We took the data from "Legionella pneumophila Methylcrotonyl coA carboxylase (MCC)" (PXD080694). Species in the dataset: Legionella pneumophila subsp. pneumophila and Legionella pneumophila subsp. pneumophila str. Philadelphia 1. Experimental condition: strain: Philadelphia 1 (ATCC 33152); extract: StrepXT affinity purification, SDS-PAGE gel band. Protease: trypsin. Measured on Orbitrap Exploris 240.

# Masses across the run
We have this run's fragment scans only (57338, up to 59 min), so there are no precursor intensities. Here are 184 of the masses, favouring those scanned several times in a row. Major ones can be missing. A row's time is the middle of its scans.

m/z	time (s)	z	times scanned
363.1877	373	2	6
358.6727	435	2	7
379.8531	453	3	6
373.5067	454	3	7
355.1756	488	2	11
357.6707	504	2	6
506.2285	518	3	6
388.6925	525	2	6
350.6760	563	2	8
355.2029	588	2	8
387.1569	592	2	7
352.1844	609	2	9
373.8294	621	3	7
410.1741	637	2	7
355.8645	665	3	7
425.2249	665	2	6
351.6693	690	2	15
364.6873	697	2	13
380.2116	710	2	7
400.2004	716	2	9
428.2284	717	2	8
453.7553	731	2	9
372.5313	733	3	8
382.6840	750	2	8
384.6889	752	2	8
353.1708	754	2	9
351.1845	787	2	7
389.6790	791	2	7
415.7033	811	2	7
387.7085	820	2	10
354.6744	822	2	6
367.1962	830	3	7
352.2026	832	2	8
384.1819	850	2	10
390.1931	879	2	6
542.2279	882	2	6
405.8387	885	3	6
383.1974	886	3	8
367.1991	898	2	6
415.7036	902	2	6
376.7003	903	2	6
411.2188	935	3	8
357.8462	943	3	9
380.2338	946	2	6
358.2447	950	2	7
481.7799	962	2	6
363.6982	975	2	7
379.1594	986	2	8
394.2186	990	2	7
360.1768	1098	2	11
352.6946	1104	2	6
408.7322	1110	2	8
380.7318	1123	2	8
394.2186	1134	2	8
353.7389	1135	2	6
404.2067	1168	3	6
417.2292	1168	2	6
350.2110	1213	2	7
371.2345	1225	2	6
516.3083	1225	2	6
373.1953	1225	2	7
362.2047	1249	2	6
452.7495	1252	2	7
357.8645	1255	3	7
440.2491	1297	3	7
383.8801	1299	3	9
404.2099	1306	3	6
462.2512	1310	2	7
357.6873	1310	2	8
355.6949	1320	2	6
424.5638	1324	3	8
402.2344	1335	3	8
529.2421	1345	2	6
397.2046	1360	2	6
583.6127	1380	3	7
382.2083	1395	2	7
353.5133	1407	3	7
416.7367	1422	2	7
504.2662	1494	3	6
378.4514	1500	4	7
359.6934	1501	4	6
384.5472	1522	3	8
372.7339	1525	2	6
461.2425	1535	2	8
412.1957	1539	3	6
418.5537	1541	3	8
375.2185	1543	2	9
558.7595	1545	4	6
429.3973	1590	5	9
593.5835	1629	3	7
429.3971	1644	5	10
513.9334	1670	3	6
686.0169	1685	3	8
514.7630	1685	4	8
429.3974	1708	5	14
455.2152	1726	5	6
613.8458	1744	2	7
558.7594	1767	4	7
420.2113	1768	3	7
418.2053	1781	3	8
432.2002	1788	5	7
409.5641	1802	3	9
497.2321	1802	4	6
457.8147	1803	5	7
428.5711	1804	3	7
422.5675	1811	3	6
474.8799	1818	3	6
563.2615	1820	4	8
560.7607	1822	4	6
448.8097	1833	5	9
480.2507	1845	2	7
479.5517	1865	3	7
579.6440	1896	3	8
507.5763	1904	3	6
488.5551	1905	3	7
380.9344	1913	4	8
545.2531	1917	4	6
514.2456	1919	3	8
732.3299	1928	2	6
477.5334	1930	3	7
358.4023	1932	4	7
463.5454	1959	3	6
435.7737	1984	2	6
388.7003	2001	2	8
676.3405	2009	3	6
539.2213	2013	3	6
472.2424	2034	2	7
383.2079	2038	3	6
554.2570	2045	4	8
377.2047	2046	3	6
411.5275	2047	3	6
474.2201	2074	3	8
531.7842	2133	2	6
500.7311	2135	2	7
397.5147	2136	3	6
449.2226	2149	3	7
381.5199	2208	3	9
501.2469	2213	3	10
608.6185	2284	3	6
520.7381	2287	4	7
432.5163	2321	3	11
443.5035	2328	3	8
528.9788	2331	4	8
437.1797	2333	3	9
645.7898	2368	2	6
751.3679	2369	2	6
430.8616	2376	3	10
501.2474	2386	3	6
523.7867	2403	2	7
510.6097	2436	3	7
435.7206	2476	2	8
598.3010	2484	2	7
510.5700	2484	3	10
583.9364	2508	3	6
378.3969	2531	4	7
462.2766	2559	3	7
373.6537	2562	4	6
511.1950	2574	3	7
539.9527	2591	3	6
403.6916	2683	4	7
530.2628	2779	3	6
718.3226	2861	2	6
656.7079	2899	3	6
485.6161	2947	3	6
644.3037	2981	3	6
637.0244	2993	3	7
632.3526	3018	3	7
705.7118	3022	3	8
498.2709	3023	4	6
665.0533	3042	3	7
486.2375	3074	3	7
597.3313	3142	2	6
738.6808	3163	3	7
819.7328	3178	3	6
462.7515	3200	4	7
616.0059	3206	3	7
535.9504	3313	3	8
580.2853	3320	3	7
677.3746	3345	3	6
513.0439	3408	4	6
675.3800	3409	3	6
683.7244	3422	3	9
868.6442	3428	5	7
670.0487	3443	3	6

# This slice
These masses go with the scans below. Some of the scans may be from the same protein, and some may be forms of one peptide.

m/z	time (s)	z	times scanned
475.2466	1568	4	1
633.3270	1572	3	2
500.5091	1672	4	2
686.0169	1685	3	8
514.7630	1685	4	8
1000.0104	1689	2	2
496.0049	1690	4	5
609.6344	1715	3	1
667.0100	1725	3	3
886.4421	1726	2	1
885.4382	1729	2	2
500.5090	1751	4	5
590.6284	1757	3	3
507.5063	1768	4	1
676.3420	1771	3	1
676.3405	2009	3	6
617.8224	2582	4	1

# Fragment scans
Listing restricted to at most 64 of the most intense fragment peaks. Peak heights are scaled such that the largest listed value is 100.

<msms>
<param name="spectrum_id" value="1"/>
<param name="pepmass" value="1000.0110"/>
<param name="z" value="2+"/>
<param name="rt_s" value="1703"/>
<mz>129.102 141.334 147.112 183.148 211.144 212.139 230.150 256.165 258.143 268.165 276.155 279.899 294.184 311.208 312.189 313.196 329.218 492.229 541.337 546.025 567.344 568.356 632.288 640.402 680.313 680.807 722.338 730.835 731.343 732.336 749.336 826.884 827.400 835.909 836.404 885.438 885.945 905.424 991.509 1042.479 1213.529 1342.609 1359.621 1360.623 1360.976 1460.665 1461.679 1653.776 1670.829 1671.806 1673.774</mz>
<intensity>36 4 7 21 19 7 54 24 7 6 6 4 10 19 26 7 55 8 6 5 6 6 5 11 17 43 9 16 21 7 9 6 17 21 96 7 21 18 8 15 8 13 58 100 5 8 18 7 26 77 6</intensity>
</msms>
Assignment: TKVPLTPGYHGVEQSEEK
Probability correct: 99%
Identified fragments: 147.11 is y1, 276.16 is y2, 492.23 is y4, 749.34 is y6, 905.42 is y8, 1042.48 is y9, 1359.62 is y12, 680.31 is y12 2+, 1460.67 is y13, 730.84 is y13 2+, 835.91 is y15 2+, 885.44 is y16 2+, 230.15 is b2, 329.22 is b3, 640.40 is b6, 129.10 is y1-H2O, 258.14 is y2-H2O, 1653.78 is y15-NH3, 212.14 is b2-H2O, 311.21 is b3-H2O, 312.19 is b3-NH3, 183.15 is internal PL-CO, 211.14 is internal PL, 731.34 is y13 2+ M+1

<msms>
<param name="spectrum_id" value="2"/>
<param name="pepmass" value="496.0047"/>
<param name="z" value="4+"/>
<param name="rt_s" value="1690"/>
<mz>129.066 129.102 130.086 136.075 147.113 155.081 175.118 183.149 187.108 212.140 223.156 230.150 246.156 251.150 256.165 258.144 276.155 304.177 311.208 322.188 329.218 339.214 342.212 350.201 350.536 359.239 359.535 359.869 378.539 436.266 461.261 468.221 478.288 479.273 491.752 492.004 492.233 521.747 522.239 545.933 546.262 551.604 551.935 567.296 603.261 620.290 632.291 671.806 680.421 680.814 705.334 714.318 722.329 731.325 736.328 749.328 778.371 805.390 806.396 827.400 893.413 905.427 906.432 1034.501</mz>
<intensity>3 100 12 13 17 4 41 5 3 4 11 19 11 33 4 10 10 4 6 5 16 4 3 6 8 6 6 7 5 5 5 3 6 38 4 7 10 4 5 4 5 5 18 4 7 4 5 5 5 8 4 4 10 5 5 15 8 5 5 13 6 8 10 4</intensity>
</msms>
Against scan 1, the neutral mass is about 18.02 Da lighter. Shared peaks include scan 1's b2, b3, y1, y2, y4, y6 and y8.
Assignment: TKVPLT(-18.01)PGYHGVEQSEEK
Probability correct: 80%
Identified fragments: 147.11 is y1, 276.16 is y2, 492.23 is y4, 620.29 is y5, 749.33 is y6, 905.43 is y8, 521.75 is y9 2+, 778.37 is y14 2+, 551.60 is y15 3+, 230.15 is b2, 329.22 is b3, 359.54 is b10 3+, 378.54 is b11 3+, 129.10 is y1-H2O, 130.09 is y1-NH3, 258.14 is y2-H2O, 603.26 is y5-NH3, 731.33 is y6-H2O, 671.81 is y12-NH3 2+, 212.14 is b2-H2O, 311.21 is b3-H2O, 461.26 is b9-H2O 2+, 491.75 is precursor-NH3 4+, 136.08 is immonium Y, 359.87 is b10 3+ M+1, 492.00 is precursor-NH3 4+ M+1, 906.43 is y8 M+1

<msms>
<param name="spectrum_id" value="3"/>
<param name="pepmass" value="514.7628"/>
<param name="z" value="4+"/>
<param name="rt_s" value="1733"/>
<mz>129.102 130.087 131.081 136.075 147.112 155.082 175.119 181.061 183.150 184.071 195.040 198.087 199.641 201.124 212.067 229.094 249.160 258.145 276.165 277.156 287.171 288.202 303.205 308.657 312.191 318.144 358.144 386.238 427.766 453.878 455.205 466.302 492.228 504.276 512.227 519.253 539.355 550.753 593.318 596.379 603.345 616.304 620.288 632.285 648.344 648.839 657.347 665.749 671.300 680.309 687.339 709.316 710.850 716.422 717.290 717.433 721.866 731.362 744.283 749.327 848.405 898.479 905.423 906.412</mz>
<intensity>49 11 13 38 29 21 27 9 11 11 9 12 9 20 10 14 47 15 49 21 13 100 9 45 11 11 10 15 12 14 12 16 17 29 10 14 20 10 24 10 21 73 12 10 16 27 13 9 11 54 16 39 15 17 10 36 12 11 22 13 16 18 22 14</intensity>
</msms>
Compared with scan 1, this peptide measures about 57.01 Da heavier. The peaks in common include scan 1's y1, y4, y6, y8 and y12 2+. Shifted by that mass: scan 1's b2 to 287.17, b3 to 386.24.
Assignment: TK(+57.02)VPLTPGYHGVEQSEEK
Probability correct: 50%
Could also be: (+57.02)-TKVPLTPGYHGVEQSEEK, 20%
Identified fragments for the leading candidate: 147.11 is y1, 492.23 is y4, 620.29 is y5, 749.33 is y6, 848.41 is y7, 905.42 is y8, 680.31 is y12 2+, 453.88 is y12 3+, 287.17 is b2, 386.24 is b3, 596.38 is b5, 129.10 is y1-H2O, 130.09 is y1-NH3, 258.15 is y2-H2O, 671.30 is y12-H2O 2+, 312.19 is internal PLT, 318.14 is internal PGY, 455.21 is internal PGYH, 512.23 is internal PGYHG, 136.08 is immonium Y

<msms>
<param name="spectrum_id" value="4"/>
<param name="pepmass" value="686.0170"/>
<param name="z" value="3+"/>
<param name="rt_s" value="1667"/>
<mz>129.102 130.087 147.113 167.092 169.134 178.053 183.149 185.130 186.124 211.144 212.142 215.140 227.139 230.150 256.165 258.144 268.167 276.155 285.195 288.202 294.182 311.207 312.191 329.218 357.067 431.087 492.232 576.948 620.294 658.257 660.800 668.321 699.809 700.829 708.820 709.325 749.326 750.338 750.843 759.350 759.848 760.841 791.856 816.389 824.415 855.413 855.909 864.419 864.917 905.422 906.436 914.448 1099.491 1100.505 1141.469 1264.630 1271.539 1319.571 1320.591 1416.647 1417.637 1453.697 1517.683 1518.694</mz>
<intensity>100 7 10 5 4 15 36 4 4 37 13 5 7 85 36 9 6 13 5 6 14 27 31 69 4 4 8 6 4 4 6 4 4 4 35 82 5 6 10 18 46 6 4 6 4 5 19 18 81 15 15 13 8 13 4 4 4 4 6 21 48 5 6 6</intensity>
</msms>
Relative to scan 1, this peptide measures about 57.02 Da heavier. Shared peaks include that scan's b2, b3, y1, y2, y4, y6 and y8. Shifted by that mass, divided by the ion's charge: that scan's y9 to 1099.49, y12 to 1416.65, y12 2+ to 708.82, y13 to 1517.68, y13 2+ to 759.35.
Assignment: TKVPLTPGYH(+57.02)GVEQSEEK
Probability correct: 75%
Identified fragments: 147.11 is y1, 276.16 is y2, 492.23 is y4, 620.29 is y5, 749.33 is y6, 905.42 is y8, 1099.49 is y9, 1319.57 is y11, 1416.65 is y12, 708.82 is y12 2+, 1517.68 is y13, 759.35 is y13 2+, 864.42 is y15 2+, 230.15 is b2, 329.22 is b3, 129.10 is y1-H2O, 130.09 is y1-NH3, 258.14 is y2-H2O, 699.81 is y12-H2O 2+, 750.34 is y13-H2O 2+, 750.84 is y13-NH3 2+, 855.41 is y15-H2O 2+, 855.91 is y15-NH3 2+, 212.14 is b2-H2O, 311.21 is b3-H2O, 312.19 is b3-NH3, 183.15 is internal PL-CO, 211.14 is internal PL, 215.14 is internal LT, 1518.69 is y13 M+1

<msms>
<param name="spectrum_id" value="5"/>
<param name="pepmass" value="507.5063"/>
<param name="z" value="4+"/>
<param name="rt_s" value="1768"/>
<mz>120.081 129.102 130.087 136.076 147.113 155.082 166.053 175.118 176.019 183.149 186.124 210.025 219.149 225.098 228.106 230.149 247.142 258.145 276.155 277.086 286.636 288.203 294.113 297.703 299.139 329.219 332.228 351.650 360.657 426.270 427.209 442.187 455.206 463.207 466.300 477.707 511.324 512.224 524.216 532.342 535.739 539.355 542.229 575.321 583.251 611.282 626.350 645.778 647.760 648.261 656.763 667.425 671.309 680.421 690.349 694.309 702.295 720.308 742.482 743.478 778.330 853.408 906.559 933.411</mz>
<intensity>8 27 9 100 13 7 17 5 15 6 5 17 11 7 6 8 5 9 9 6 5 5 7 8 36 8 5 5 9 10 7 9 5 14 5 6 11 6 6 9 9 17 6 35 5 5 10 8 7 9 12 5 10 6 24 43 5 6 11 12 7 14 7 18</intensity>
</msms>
Relative to scan 1, the neutral mass is about 27.99 Da heavier. The peaks in common include scan 1's b2, b3, y1 and y2. Shifted by that mass, divided by the ion's charge: scan 1's y8 to 933.41, y12 2+ to 694.31.
Assignment: TKVPLTPGYHGVEQS(+27.99)EEK
Probability correct: 80%
Identified fragments: 147.11 is y1, 276.16 is y2, 933.41 is y8, 535.74 is y9 2+, 645.78 is y11 2+, 694.31 is y12 2+, 463.21 is y12 3+, 230.15 is b2, 329.22 is b3, 426.27 is b4, 539.36 is b5, 129.10 is y1-H2O, 130.09 is y1-NH3, 258.15 is y2-H2O, 455.21 is internal PGYH, 512.22 is internal PGYHG, 136.08 is immonium Y

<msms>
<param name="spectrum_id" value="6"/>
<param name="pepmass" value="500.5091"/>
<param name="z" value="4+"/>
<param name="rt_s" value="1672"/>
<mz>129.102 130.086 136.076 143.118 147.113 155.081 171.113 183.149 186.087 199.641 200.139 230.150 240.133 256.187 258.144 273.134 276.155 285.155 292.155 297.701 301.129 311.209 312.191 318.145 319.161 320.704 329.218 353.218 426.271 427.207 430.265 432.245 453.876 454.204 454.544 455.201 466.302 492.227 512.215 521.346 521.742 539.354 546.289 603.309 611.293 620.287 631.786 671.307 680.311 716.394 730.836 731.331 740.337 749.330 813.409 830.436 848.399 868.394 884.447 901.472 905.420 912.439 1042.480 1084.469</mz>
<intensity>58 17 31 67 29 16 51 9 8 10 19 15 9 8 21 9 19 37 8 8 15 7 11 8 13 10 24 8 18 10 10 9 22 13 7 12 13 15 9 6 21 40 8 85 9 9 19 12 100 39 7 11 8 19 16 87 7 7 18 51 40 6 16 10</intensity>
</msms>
Same neutral mass as scan 1, in a different charge state. Recurring here: scan 1's y1, y2, y4, y6, y8, y9, y12 2+ and y13 2+.
Assignment: TKVPLTPGYHGVEQSEEK
Probability correct: 99%
Identified fragments: 147.11 is y1, 276.16 is y2, 492.23 is y4, 620.29 is y5, 749.33 is y6, 848.40 is y7, 905.42 is y8, 1042.48 is y9, 521.74 is y9 2+, 631.79 is y11 2+, 680.31 is y12 2+, 453.88 is y12 3+, 730.84 is y13 2+, 230.15 is b2, 329.22 is b3, 426.27 is b4, 539.35 is b5, 320.70 is b6 2+, 129.10 is y1-H2O, 130.09 is y1-NH3, 258.14 is y2-H2O, 671.31 is y12-H2O 2+, 311.21 is b3-H2O, 312.19 is b3-NH3, 521.35 is b5-H2O, 155.08 is internal PG, 273.13 is internal YH-CO, 301.13 is internal YH, 318.15 is internal PGY, 455.20 is internal PGYH, 611.29 is internal PGYHGV, 136.08 is immonium Y

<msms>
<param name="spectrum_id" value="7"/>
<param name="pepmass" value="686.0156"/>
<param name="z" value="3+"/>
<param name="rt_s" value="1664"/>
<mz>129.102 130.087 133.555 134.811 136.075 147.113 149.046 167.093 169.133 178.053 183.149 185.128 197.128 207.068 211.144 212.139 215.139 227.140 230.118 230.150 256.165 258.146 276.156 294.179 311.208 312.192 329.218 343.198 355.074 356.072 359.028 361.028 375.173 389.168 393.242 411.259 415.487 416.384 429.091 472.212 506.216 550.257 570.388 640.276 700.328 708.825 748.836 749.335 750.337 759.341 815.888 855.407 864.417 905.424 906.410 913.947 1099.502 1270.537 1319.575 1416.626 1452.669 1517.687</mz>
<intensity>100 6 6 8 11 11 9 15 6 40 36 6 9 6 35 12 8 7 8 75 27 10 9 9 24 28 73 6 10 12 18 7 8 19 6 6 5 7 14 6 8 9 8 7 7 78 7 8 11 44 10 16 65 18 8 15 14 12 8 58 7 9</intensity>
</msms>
Relative to scan 1, the neutral mass is about 57.02 Da heavier. Recurring here: scan 1's b2, b3, y1, y2, y6 and y8. Shifted by that mass, divided by the ion's charge: that scan's y9 to 1099.50, y12 to 1416.63, y12 2+ to 708.83, y13 to 1517.69, y13 2+ to 759.34.
Assignment: TKVPLTPGYH(+57.02)GVEQSEEK
Probability correct: 75%
Identified fragments: 147.11 is y1, 276.16 is y2, 749.34 is y6, 375.17 is y6 2+, 905.42 is y8, 1099.50 is y9, 550.26 is y9 2+, 1319.58 is y11, 1416.63 is y12, 708.83 is y12 2+, 1517.69 is y13, 759.34 is y13 2+, 815.89 is y14 2+, 864.42 is y15 2+, 913.95 is y16 2+, 230.15 is b2, 329.22 is b3, 129.10 is y1-H2O, 130.09 is y1-NH3, 258.15 is y2-H2O, 750.34 is y13-H2O 2+, 855.41 is y15-H2O 2+, 212.14 is b2-H2O, 311.21 is b3-H2O, 312.19 is b3-NH3, 169.13 is internal VP-CO, 183.15 is internal PL-CO, 197.13 is internal VP, 211.14 is internal PL, 215.14 is internal LT, 411.26 is internal VPLT, 136.08 is immonium Y

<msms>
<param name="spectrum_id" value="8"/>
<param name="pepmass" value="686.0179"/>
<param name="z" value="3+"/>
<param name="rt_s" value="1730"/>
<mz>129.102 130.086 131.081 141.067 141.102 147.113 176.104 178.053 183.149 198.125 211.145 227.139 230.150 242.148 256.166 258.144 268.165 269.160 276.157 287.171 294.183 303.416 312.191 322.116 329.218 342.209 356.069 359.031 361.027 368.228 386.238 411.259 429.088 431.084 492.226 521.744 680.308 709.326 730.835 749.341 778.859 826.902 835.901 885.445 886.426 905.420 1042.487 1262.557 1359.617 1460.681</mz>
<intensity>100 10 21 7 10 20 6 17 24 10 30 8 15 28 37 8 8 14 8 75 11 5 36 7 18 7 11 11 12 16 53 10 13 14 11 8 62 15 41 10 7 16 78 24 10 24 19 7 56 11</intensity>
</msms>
Assignment: (+57.02)-TKVPLTPGYHGVEQSEEK
Probability correct: 40%
Could also be: TK(+57.02)VPLTPGYHGVEQSEEK, 30%
Identified fragments for the leading candidate: 147.11 is y1, 276.16 is y2, 492.23 is y4, 749.34 is y6, 905.42 is y8, 1042.49 is y9, 521.74 is y9 2+, 1262.56 is y11, 1359.62 is y12, 680.31 is y12 2+, 1460.68 is y13, 730.84 is y13 2+, 835.90 is y15 2+, 885.45 is y16 2+, 287.17 is b2, 386.24 is b3, 242.15 is b4 2+, 129.10 is y1-H2O, 130.09 is y1-NH3, 258.14 is y2-H2O, 778.86 is y14-NH3 2+, 826.90 is y15-H2O 2+, 269.16 is b2-H2O, 368.23 is b3-H2O, 131.08 is a1, 183.15 is internal PL-CO, 211.15 is internal PL, 294.18 is internal PLT-H2O, 312.19 is internal PLT, 411.26 is internal VPLT

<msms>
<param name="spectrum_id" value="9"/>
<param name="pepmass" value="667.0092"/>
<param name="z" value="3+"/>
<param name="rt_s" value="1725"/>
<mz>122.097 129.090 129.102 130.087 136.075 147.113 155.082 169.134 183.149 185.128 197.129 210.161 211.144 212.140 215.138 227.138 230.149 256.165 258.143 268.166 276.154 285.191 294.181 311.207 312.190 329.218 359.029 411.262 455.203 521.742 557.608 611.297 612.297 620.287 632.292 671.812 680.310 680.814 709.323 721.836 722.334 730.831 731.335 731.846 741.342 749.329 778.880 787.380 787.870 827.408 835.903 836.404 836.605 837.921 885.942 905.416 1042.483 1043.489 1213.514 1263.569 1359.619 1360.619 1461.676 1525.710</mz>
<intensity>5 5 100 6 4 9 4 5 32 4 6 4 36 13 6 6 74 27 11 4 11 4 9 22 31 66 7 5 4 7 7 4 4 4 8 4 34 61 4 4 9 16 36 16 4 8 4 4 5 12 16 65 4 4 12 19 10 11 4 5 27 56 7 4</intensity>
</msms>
The same neutral mass as scan 6, at another charge. Recurring here: that scan's y2, y5, y6, y8, y9, y9 2+, y12 2+ and y13 2+.
Assignment: TKVPLTPGYHGVEQSEEK
Probability correct: 99%
Identified fragments: 147.11 is y1, 276.15 is y2, 620.29 is y5, 749.33 is y6, 905.42 is y8, 1042.48 is y9, 521.74 is y9 2+, 1359.62 is y12, 680.31 is y12 2+, 730.83 is y13 2+, 787.38 is y14 2+, 835.90 is y15 2+, 557.61 is y15 3+, 230.15 is b2, 329.22 is b3, 129.10 is y1-H2O, 130.09 is y1-NH3, 258.14 is y2-H2O, 721.84 is y13-H2O 2+, 212.14 is b2-H2O, 311.21 is b3-H2O, 312.19 is b3-NH3, 155.08 is internal PG, 169.13 is internal VP-CO, 183.15 is internal PL-CO, 197.13 is internal VP, 211.14 is internal PL, 215.14 is internal LT, 411.26 is internal VPLT, 455.20 is internal PGYH, 136.08 is immonium Y, 1043.49 is y9 M+1

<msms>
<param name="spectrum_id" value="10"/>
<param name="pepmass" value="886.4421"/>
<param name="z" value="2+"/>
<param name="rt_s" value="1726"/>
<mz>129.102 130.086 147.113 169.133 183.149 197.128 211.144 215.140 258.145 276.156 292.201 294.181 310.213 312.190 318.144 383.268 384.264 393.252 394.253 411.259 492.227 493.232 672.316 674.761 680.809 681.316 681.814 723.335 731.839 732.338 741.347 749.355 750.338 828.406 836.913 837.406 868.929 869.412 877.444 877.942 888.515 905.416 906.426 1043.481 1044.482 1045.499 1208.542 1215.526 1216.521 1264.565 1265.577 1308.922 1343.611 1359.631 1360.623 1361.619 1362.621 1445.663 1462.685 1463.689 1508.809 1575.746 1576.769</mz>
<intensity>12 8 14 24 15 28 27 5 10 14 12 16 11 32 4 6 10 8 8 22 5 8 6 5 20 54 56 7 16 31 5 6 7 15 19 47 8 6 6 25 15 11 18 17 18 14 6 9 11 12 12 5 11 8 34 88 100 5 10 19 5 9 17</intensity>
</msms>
Assignment: VPLTPGYHGVEQSEEK with an M+2 precursor
Probability correct: 90%
Identified fragments: 147.11 is y1, 276.16 is y2, 492.23 is y4, 905.42 is y8, 1359.63 is y12, 197.13 is b2, 310.21 is b3, 411.26 is b4, 129.10 is y1-H2O, 130.09 is y1-NH3, 258.15 is y2-H2O, 292.20 is b3-H2O, 393.25 is b4-H2O, 169.13 is a2, 383.27 is a4, 906.43 is y8 M+1, 1360.62 is y12 M+1, 1361.62 is y12 M+2, 1362.62 is y12 M+3

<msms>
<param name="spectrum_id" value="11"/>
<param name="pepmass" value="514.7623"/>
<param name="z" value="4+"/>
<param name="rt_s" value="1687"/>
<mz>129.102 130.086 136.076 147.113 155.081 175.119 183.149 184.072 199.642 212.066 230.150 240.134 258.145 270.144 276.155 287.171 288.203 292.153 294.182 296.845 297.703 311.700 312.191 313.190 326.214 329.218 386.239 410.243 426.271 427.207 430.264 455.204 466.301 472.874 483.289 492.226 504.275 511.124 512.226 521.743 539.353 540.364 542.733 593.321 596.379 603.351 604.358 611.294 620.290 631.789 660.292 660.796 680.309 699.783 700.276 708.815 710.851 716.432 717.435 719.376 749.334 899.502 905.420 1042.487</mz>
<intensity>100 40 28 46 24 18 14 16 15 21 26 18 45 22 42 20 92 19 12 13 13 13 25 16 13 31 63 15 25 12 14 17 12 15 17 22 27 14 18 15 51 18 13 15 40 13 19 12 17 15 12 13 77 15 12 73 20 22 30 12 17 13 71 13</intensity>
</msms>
Assignment: TK(+57.02)VPLTPGYHGVEQSEEK
Probability correct: 35%
Could also be: (+57.02)-TKVPLTPGYHGVEQSEEK, 35%
Identified fragments for the leading candidate: 147.11 is y1, 276.16 is y2, 492.23 is y4, 620.29 is y5, 749.33 is y6, 905.42 is y8, 1042.49 is y9, 521.74 is y9 2+, 631.79 is y11 2+, 680.31 is y12 2+, 287.17 is b2, 386.24 is b3, 483.29 is b4, 596.38 is b5, 129.10 is y1-H2O, 130.09 is y1-NH3, 258.15 is y2-H2O, 270.14 is b2-NH3, 294.18 is internal PLT-H2O, 312.19 is internal PLT, 455.20 is internal PGYH, 512.23 is internal PGYHG, 611.29 is internal PGYHGV, 136.08 is immonium Y

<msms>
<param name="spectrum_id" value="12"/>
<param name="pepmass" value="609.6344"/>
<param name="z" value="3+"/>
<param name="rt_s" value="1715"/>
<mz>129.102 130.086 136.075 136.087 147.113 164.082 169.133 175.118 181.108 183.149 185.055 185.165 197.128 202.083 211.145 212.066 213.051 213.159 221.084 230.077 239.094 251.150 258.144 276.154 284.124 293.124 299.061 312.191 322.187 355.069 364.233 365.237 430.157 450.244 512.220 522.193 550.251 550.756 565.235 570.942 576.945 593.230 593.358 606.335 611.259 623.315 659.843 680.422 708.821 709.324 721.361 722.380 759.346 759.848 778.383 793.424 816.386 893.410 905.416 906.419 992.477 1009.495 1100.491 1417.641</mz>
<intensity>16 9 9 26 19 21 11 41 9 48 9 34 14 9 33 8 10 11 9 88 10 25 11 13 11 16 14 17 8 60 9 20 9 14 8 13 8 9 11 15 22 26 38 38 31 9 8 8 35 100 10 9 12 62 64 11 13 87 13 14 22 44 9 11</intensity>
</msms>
Assignment: VPLTPGYH(+57.02)GVEQSEEK
Probability correct: 35%
Identified fragments: 147.11 is y1, 276.15 is y2, 905.42 is y8, 550.25 is y9 2+, 708.82 is y12 2+, 759.35 is y13 2+, 197.13 is b2, 129.10 is y1-H2O, 130.09 is y1-NH3, 258.14 is y2-H2O, 169.13 is a2, 136.08 is immonium Y, 550.76 is y9 2+ M+1, 906.42 is y8 M+1

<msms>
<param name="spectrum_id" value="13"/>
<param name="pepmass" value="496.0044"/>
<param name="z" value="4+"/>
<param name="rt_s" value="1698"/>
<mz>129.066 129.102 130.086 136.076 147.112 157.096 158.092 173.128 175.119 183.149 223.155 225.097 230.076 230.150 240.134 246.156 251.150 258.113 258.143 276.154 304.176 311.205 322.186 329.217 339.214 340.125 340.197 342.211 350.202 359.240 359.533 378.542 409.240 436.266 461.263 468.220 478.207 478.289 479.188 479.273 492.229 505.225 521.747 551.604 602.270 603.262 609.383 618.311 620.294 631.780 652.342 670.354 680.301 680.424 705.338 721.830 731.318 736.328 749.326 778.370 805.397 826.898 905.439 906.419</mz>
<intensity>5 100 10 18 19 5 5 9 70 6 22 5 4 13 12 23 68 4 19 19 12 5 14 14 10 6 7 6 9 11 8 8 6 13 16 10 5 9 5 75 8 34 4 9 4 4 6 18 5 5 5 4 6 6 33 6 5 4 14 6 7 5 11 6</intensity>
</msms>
Compared with scan 9, the neutral mass is about 18.02 Da lighter. Shared peaks include scan 9's b2, b3, y1, y2, y5, y6, y9 2+ and y12 2+. Shifted by that mass, divided by the ion's charge: that scan's y13 2+ to 721.83, y14 2+ to 778.37, y15 2+ to 826.90, y15 3+ to 551.60.
Assignment: TKVPLT(-18.01)PGYHGVEQSEEK
Probability correct: 90%
Identified fragments: 147.11 is y1, 276.15 is y2, 492.23 is y4, 620.29 is y5, 749.33 is y6, 521.75 is y9 2+, 631.78 is y11 2+, 680.30 is y12 2+, 721.83 is y13 2+, 778.37 is y14 2+, 826.90 is y15 2+, 551.60 is y15 3+, 230.15 is b2, 329.22 is b3, 359.53 is b10 3+, 378.54 is b11 3+, 129.10 is y1-H2O, 130.09 is y1-NH3, 258.14 is y2-H2O, 602.27 is y5-H2O, 603.26 is y5-NH3, 731.32 is y6-H2O, 311.21 is b3-H2O, 409.24 is b4-NH3, 461.26 is b9-H2O 2+, 136.08 is immonium Y

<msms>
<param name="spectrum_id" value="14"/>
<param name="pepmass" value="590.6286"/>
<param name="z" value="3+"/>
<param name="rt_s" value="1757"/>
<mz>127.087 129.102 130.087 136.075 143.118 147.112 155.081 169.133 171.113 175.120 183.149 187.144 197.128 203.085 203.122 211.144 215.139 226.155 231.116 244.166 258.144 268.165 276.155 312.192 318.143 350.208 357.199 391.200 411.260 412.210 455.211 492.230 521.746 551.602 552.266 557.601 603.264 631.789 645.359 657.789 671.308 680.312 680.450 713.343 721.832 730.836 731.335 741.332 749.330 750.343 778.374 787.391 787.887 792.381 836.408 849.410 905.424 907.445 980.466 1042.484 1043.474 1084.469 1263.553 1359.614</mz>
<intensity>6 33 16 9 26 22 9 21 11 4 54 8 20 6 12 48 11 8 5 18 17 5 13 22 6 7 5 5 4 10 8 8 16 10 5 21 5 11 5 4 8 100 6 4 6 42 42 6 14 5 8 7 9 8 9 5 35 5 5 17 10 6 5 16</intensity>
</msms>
Against scan 9, this peptide measures about 229.14 Da lighter. The peaks in common include scan 9's y6, y8, y9, y9 2+, y12, y12 2+, y13 2+ and y15 3+.
Assignment: VPLTPGYHGVEQSEEK
Probability correct: 99%
Identified fragments: 147.11 is y1, 276.16 is y2, 492.23 is y4, 749.33 is y6, 905.42 is y8, 1042.48 is y9, 521.75 is y9 2+, 631.79 is y11 2+, 1359.61 is y12, 680.31 is y12 2+, 730.84 is y13 2+, 557.60 is y15 3+, 197.13 is b2, 411.26 is b4, 129.10 is y1-H2O, 130.09 is y1-NH3, 258.14 is y2-H2O, 671.31 is y12-H2O 2+, 721.83 is y13-H2O 2+, 778.37 is y14-H2O 2+, 169.13 is a2, 127.09 is internal PG-CO, 155.08 is internal PG, 183.15 is internal PL-CO, 187.14 is internal LT-CO, 211.14 is internal PL, 215.14 is internal LT, 312.19 is internal PLT, 318.14 is internal PGY, 136.08 is immonium Y, 731.34 is y13 2+ M+1

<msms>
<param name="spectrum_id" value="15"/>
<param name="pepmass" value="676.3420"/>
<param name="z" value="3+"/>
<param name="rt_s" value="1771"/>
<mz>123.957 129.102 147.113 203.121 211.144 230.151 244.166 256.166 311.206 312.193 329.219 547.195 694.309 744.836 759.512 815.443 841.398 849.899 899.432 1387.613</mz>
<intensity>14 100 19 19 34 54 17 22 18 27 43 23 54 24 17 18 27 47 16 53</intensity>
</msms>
Assignment: TKVPLTPGYHGVEQS(+27.99)EEK
Probability correct: 35%
Identified fragments: 147.11 is y1, 1387.61 is y12, 694.31 is y12 2+, 744.84 is y13 2+, 849.90 is y15 2+, 899.43 is y16 2+, 230.15 is b2, 329.22 is b3, 129.10 is y1-H2O, 841.40 is y15-NH3 2+, 311.21 is b3-H2O, 312.19 is b3-NH3, 211.14 is internal PL

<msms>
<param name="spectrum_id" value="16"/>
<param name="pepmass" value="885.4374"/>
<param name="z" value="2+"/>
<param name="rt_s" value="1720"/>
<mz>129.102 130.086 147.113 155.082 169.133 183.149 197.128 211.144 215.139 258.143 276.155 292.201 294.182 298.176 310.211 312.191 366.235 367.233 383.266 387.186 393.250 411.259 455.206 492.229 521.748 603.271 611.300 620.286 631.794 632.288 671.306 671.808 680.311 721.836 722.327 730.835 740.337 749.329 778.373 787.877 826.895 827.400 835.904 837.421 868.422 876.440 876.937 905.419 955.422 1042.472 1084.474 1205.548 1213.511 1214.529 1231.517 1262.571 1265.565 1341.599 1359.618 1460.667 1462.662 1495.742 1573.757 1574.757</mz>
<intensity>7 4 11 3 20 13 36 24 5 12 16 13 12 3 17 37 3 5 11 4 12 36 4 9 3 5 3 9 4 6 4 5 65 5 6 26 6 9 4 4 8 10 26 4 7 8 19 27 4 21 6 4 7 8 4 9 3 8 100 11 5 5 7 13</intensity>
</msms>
Same neutral mass as scan 14, in a different charge state. Recurring here: scan 14's y4, y6, y8, y9, y9 2+, y12, y12 2+ and y13 2+.
Assignment: VPLTPGYHGVEQSEEK
Probability correct: 99%
Identified fragments: 147.11 is y1, 276.16 is y2, 492.23 is y4, 620.29 is y5, 749.33 is y6, 905.42 is y8, 1042.47 is y9, 521.75 is y9 2+, 1205.55 is y10, 603.27 is y10 2+, 1262.57 is y11, 1359.62 is y12, 680.31 is y12 2+, 1460.67 is y13, 730.84 is y13 2+, 1573.76 is y14, 835.90 is y15 2+, 197.13 is b2, 310.21 is b3, 411.26 is b4, 129.10 is y1-H2O, 130.09 is y1-NH3, 258.14 is y2-H2O, 387.19 is y3-H2O, 1341.60 is y12-H2O, 671.31 is y12-H2O 2+, 721.84 is y13-H2O 2+, 722.33 is y13-NH3 2+, 778.37 is y14-H2O 2+, 826.90 is y15-H2O 2+, 827.40 is y15-NH3 2+, 292.20 is b3-H2O, 393.25 is b4-H2O, 169.13 is a2, 383.27 is a4, 876.44 is precursor-H2O 2+, 155.08 is internal PG, 183.15 is internal PL-CO, 211.14 is internal PL, 215.14 is internal LT, 294.18 is internal PLT-H2O, 312.19 is internal PLT, 455.21 is internal PGYH, 671.81 is y12-H2O 2+ M+1

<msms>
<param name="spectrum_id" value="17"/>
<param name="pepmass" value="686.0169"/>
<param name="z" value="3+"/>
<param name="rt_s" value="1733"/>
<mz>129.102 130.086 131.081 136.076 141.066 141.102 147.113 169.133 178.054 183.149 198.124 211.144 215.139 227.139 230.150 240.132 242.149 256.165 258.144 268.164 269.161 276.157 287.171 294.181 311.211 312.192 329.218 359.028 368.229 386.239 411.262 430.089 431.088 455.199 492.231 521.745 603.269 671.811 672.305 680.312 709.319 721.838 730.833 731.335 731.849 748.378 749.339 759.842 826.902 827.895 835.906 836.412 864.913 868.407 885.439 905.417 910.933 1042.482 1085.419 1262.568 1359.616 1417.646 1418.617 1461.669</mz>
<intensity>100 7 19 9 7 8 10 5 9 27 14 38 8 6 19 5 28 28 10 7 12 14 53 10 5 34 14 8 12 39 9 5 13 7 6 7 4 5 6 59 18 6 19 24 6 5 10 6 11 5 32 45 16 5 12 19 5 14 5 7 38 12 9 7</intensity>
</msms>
Assignment: TK(+57.02)VPLTPGYHGVEQSEEK
Probability correct: 40%
Could also be: (+57.02)-TKVPLTPGYHGVEQSEEK, 35%
Identified fragments for the leading candidate: 147.11 is y1, 276.16 is y2, 492.23 is y4, 749.34 is y6, 905.42 is y8, 1042.48 is y9, 521.75 is y9 2+, 603.27 is y10 2+, 1262.57 is y11, 1359.62 is y12, 680.31 is y12 2+, 730.83 is y13 2+, 835.91 is y15 2+, 885.44 is y16 2+, 287.17 is b2, 386.24 is b3, 242.15 is b4 2+, 129.10 is y1-H2O, 130.09 is y1-NH3, 258.14 is y2-H2O, 671.81 is y12-NH3 2+, 721.84 is y13-H2O 2+, 826.90 is y15-H2O 2+, 269.16 is b2-H2O, 368.23 is b3-H2O, 183.15 is internal PL-CO, 211.14 is internal PL, 215.14 is internal LT, 294.18 is internal PLT-H2O, 312.19 is internal PLT, 411.26 is internal VPLT, 136.08 is immonium Y, 731.34 is y13 2+ M+1, 836.41 is y15 2+ M+1

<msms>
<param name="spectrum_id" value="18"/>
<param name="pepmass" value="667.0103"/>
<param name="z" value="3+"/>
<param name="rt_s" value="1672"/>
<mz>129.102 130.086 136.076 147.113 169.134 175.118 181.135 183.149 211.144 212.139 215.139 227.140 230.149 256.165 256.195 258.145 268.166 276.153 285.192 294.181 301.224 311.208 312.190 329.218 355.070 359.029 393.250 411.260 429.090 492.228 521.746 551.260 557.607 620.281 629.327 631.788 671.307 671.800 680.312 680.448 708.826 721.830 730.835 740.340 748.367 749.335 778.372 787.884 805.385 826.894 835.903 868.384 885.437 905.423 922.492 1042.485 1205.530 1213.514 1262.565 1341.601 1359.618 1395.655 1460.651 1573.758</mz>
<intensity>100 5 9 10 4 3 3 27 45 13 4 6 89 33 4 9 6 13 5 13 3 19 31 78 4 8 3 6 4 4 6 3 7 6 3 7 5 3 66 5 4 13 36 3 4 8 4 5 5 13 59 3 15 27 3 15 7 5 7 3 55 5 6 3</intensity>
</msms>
The same neutral mass as scan 1, at another charge. Recurring here: scan 1's y8, y9, y12, y12 2+, y13, y13 2+, y15 2+ and y16 2+.
Assignment: TKVPLTPGYHGVEQSEEK
Probability correct: 99%
Identified fragments: 147.11 is y1, 276.15 is y2, 492.23 is y4, 620.28 is y5, 749.34 is y6, 905.42 is y8, 1042.49 is y9, 521.75 is y9 2+, 1205.53 is y10, 1262.57 is y11, 631.79 is y11 2+, 1359.62 is y12, 680.31 is y12 2+, 1460.65 is y13, 730.84 is y13 2+, 1573.76 is y14, 835.90 is y15 2+, 557.61 is y15 3+, 885.44 is y16 2+, 230.15 is b2, 329.22 is b3, 129.10 is y1-H2O, 130.09 is y1-NH3, 258.15 is y2-H2O, 1341.60 is y12-H2O, 671.31 is y12-H2O 2+, 671.80 is y12-NH3 2+, 721.83 is y13-H2O 2+, 778.37 is y14-H2O 2+, 826.89 is y15-H2O 2+, 212.14 is b2-H2O, 311.21 is b3-H2O, 312.19 is b3-NH3, 301.22 is a3, 183.15 is internal PL-CO, 211.14 is internal PL, 215.14 is internal LT, 411.26 is internal VPLT, 629.33 is internal PLTPGY, 136.08 is immonium Y

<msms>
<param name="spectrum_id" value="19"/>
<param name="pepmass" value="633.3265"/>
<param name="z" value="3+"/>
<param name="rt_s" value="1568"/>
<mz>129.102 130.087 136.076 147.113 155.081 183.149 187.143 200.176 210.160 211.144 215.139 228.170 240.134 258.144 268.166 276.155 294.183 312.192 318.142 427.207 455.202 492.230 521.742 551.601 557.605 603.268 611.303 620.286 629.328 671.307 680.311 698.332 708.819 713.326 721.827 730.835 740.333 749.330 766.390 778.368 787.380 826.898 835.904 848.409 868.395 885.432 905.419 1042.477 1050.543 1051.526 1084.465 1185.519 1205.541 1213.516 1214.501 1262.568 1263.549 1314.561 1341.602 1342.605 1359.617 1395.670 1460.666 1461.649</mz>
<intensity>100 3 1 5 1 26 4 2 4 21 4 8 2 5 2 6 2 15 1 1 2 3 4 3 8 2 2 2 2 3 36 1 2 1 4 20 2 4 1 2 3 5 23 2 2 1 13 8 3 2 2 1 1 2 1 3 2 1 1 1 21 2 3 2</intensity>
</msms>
Relative to scan 9, this peptide measures about 101.05 Da lighter. Recurring here: scan 9's y9, y9 2+, y12, y12 2+, y13 2+, y14 2+, y15 2+ and y15 3+. Moved by the same mass: scan 9's b3 to 228.17 (b2 here).
Assignment: KVPLTPGYHGVEQSEEK
Probability correct: 99%
Identified fragments: 147.11 is y1, 276.16 is y2, 492.23 is y4, 620.29 is y5, 749.33 is y6, 905.42 is y8, 1042.48 is y9, 521.74 is y9 2+, 1205.54 is y10, 1262.57 is y11, 1359.62 is y12, 680.31 is y12 2+, 1460.67 is y13, 730.84 is y13 2+, 787.38 is y14 2+, 835.90 is y15 2+, 557.61 is y15 3+, 885.43 is y16 2+, 228.17 is b2, 129.10 is y1-H2O, 130.09 is y1-NH3, 258.14 is y2-H2O, 1341.60 is y12-H2O, 671.31 is y12-H2O 2+, 721.83 is y13-H2O 2+, 778.37 is y14-H2O 2+, 826.90 is y15-H2O 2+, 210.16 is b2-H2O, 211.14 is b2-NH3, 200.18 is a2, 155.08 is internal PG, 187.14 is internal LT-CO, 215.14 is internal LT, 294.18 is internal PLT-H2O, 312.19 is internal PLT, 318.14 is internal PGY, 455.20 is internal PGYH, 629.33 is internal PLTPGY, 136.08 is immonium Y, 1342.61 is y12-H2O M+1

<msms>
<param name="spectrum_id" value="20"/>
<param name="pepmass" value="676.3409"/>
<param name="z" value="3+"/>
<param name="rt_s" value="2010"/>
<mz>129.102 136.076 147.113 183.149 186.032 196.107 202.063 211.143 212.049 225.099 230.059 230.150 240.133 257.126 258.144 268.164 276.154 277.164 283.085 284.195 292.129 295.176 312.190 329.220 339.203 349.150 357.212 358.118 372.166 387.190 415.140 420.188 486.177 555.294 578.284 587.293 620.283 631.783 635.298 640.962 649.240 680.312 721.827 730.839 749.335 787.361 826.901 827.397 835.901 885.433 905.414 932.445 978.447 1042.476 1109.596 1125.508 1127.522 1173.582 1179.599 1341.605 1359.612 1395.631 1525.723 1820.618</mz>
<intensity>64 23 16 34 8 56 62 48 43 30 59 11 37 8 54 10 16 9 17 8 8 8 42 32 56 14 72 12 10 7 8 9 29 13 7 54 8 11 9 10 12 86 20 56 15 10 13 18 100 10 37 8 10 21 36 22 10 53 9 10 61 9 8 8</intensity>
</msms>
Relative to scan 18, the neutral mass is about 27.99 Da heavier. The peaks in common include that scan's y8, y9, y11 2+, y12, y12 2+, y13 2+, y15 2+ and y16 2+. Shifted by that mass: that scan's b2 to 258.14, b3 to 357.21.
Assignment: TK(+27.99)VPLTPGYHGVEQSEEK
Probability correct: 70%
Could also be: (+27.99)-TKVPLTPGYHGVEQSEEK, 15%
Identified fragments for the leading candidate: 147.11 is y1, 276.15 is y2, 620.28 is y5, 749.34 is y6, 905.41 is y8, 1042.48 is y9, 631.78 is y11 2+, 1359.61 is y12, 680.31 is y12 2+, 730.84 is y13 2+, 835.90 is y15 2+, 885.43 is y16 2+, 258.14 is b2, 357.21 is b3, 1179.60 is b11, 129.10 is y1-H2O, 387.19 is y3-H2O, 1341.61 is y12-H2O, 721.83 is y13-H2O 2+, 826.90 is y15-H2O 2+, 827.40 is y15-NH3 2+, 240.13 is b2-H2O, 339.20 is b3-H2O, 932.45 is b17-NH3 2+, 230.15 is a2, 329.22 is a3, 183.15 is internal PL-CO, 211.14 is internal PL, 312.19 is internal PLT, 136.08 is immonium Y

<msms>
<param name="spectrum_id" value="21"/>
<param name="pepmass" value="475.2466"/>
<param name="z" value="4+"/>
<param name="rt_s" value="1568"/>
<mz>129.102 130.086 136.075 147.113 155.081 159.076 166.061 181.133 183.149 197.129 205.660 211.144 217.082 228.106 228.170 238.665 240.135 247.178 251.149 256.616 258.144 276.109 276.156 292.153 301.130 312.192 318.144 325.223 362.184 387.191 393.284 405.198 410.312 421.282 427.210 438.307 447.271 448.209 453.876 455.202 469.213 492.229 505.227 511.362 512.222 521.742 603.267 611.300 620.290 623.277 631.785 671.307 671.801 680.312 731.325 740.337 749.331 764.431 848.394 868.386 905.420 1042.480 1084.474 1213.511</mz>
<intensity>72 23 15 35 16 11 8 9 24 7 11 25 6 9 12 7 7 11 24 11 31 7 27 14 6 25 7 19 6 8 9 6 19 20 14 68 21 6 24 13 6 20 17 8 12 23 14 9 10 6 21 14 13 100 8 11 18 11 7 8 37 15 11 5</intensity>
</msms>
Same neutral mass as scan 19, at another charge and at about the same time. Recurring here: scan 19's y2, y4, y5, y6, y8, y9, y9 2+ and y12 2+.
Assignment: KVPLTPGYHGVEQSEEK
Probability correct: 99%
Identified fragments: 147.11 is y1, 276.16 is y2, 405.20 is y3, 492.23 is y4, 620.29 is y5, 749.33 is y6, 848.39 is y7, 905.42 is y8, 1042.48 is y9, 521.74 is y9 2+, 631.79 is y11 2+, 680.31 is y12 2+, 453.88 is y12 3+, 228.17 is b2, 325.22 is b3, 438.31 is b4, 129.10 is y1-H2O, 130.09 is y1-NH3, 258.14 is y2-H2O, 387.19 is y3-H2O, 731.33 is y6-H2O, 623.28 is y11-NH3 2+, 671.31 is y12-H2O 2+, 671.80 is y12-NH3 2+, 211.14 is b2-NH3, 421.28 is b4-NH3, 410.31 is a4, 155.08 is internal PG, 197.13 is internal VP, 217.08 is internal SE, 301.13 is internal YH, 312.19 is internal PLT, 318.14 is internal PGY, 455.20 is internal PGYH, 512.22 is internal PGYHG, 136.08 is immonium Y

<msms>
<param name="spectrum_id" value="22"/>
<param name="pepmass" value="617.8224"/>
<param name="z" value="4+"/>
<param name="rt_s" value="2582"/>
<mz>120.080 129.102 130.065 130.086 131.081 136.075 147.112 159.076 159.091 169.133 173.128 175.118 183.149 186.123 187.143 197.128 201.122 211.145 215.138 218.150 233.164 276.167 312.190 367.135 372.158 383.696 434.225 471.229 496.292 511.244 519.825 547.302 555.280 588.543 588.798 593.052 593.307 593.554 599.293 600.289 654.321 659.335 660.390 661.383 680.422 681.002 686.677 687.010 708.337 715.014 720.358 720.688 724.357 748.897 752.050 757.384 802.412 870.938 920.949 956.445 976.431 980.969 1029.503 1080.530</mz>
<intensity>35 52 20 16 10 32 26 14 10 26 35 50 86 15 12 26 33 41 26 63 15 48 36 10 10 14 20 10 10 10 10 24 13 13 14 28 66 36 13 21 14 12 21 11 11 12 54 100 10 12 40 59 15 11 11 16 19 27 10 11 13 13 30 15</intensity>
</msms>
Assignment: VPLTPGYHGVEQSEEK(+57.02)LLSEAK
Probability correct: 45%
Could also be: VPLTPGYHGVEQSEE(+57.02)KLLSEAK, 10%; VPLTPGYHGVEQSE(+57.02)EKLLSEAK, 10%; VPLTPGYHGVE(+57.02)QSEEKLLSEAK, 10%
Identified fragments for the leading candidate: 147.11 is y1, 218.15 is y2, 434.23 is y4, 547.30 is y5, 660.39 is y6, 724.36 is y12 2+, 802.41 is y14 2+, 870.94 is y15 2+, 980.97 is y17 2+, 654.32 is y17 3+, 1029.50 is y18 2+, 686.68 is y18 3+, 720.36 is y19 3+, 593.05 is y21 4+, 197.13 is b2, 129.10 is y1-H2O, 130.09 is y1-NH3, 201.12 is y2-NH3, 169.13 is a2, 312.19 is internal PLT, 136.08 is immonium Y, 593.31 is y21 4+ M+1, 593.55 is y21 4+ M+2, 687.01 is y18 3+ M+1, 720.69 is y19 3+ M+1

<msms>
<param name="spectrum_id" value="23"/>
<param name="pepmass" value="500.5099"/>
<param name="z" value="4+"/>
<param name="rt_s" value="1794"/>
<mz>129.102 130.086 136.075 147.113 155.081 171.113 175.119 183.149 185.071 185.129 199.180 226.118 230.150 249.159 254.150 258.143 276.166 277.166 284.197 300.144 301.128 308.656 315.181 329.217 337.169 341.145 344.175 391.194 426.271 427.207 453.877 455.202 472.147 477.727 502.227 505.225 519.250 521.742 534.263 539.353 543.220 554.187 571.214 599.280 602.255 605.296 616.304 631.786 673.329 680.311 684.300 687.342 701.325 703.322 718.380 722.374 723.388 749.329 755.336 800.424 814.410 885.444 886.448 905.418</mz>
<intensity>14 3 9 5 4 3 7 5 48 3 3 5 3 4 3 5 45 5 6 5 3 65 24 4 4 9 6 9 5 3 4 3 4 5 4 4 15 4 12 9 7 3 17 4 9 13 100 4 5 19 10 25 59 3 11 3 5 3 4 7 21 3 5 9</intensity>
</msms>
The same neutral mass as scan 18, in a different charge state, but 2 min later. The peaks in common include that scan's b3, y1, y6, y8, y9 2+, y11 2+, y12 2+ and y16 2+.
Assignment: TKVPLTPGYHGVEQSEEK
Probability correct: 90%
Identified fragments: 147.11 is y1, 749.33 is y6, 905.42 is y8, 521.74 is y9 2+, 631.79 is y11 2+, 680.31 is y12 2+, 453.88 is y12 3+, 885.44 is y16 2+, 230.15 is b2, 329.22 is b3, 426.27 is b4, 539.35 is b5, 129.10 is y1-H2O, 130.09 is y1-NH3, 258.14 is y2-H2O, 136.08 is immonium Y

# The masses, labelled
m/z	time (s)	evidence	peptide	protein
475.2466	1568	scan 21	KVPLTPGYHGVEQSEEK	Biotin carboxylase (Q5ZUG9)
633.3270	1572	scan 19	KVPLTPGYHGVEQSEEK	Biotin carboxylase (Q5ZUG9)
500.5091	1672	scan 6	TKVPLTPGYHGVEQSEEK	Biotin carboxylase (Q5ZUG9)
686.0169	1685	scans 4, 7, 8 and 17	TKVPLTPGYH(+57.02)GVEQSEEK (uncertain)	Biotin carboxylase (Q5ZUG9), if the peptide is right
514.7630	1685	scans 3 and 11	TK(+57.02)VPLTPGYHGVEQSEEK (uncertain)	Biotin carboxylase (Q5ZUG9), if the peptide is right
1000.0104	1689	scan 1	TKVPLTPGYHGVEQSEEK	Biotin carboxylase (Q5ZUG9)
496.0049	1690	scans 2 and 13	TKVPLT(-18.01)PGYHGVEQSEEK	Biotin carboxylase (Q5ZUG9)
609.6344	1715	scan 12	VPLTPGYH(+57.02)GVEQSEEK (only a guess)	Biotin carboxylase (Q5ZUG9), if the peptide is right
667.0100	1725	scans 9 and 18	TKVPLTPGYHGVEQSEEK	Biotin carboxylase (Q5ZUG9)
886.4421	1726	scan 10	VPLTPGYHGVEQSEEK with an M+2 precursor	Biotin carboxylase (Q5ZUG9)
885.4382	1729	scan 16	VPLTPGYHGVEQSEEK	Biotin carboxylase (Q5ZUG9)
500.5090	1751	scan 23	TKVPLTPGYHGVEQSEEK	Biotin carboxylase (Q5ZUG9)
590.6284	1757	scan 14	VPLTPGYHGVEQSEEK	Biotin carboxylase (Q5ZUG9)
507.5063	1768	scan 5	TKVPLTPGYHGVEQS(+27.99)EEK (uncertain)	Biotin carboxylase (Q5ZUG9), if the peptide is right
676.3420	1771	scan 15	TKVPLTPGYHGVEQS(+27.99)EEK (only a guess)	Biotin carboxylase (Q5ZUG9), if the peptide is right
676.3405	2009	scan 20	TK(+27.99)VPLTPGYHGVEQSEEK (site uncertain)	Biotin carboxylase (Q5ZUG9)
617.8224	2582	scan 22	VPLTPGYHGVEQSEEK(+57.02)LLSEAK (only a guess)	Biotin carboxylase (Q5ZUG9), if the peptide is right

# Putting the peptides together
- Scans 1, 6, 9, 10, 13, 14, 16, 18, 19, 20, 21 and 23: 3 peptides of Biotin carboxylase (lpg1829, Q5ZUG9). These scans cover residues 149-166 of its 677 residues. Scans 2, 3, 4, 5, 7, 8, 11, 12, 15, 17 and 22 may belong here too.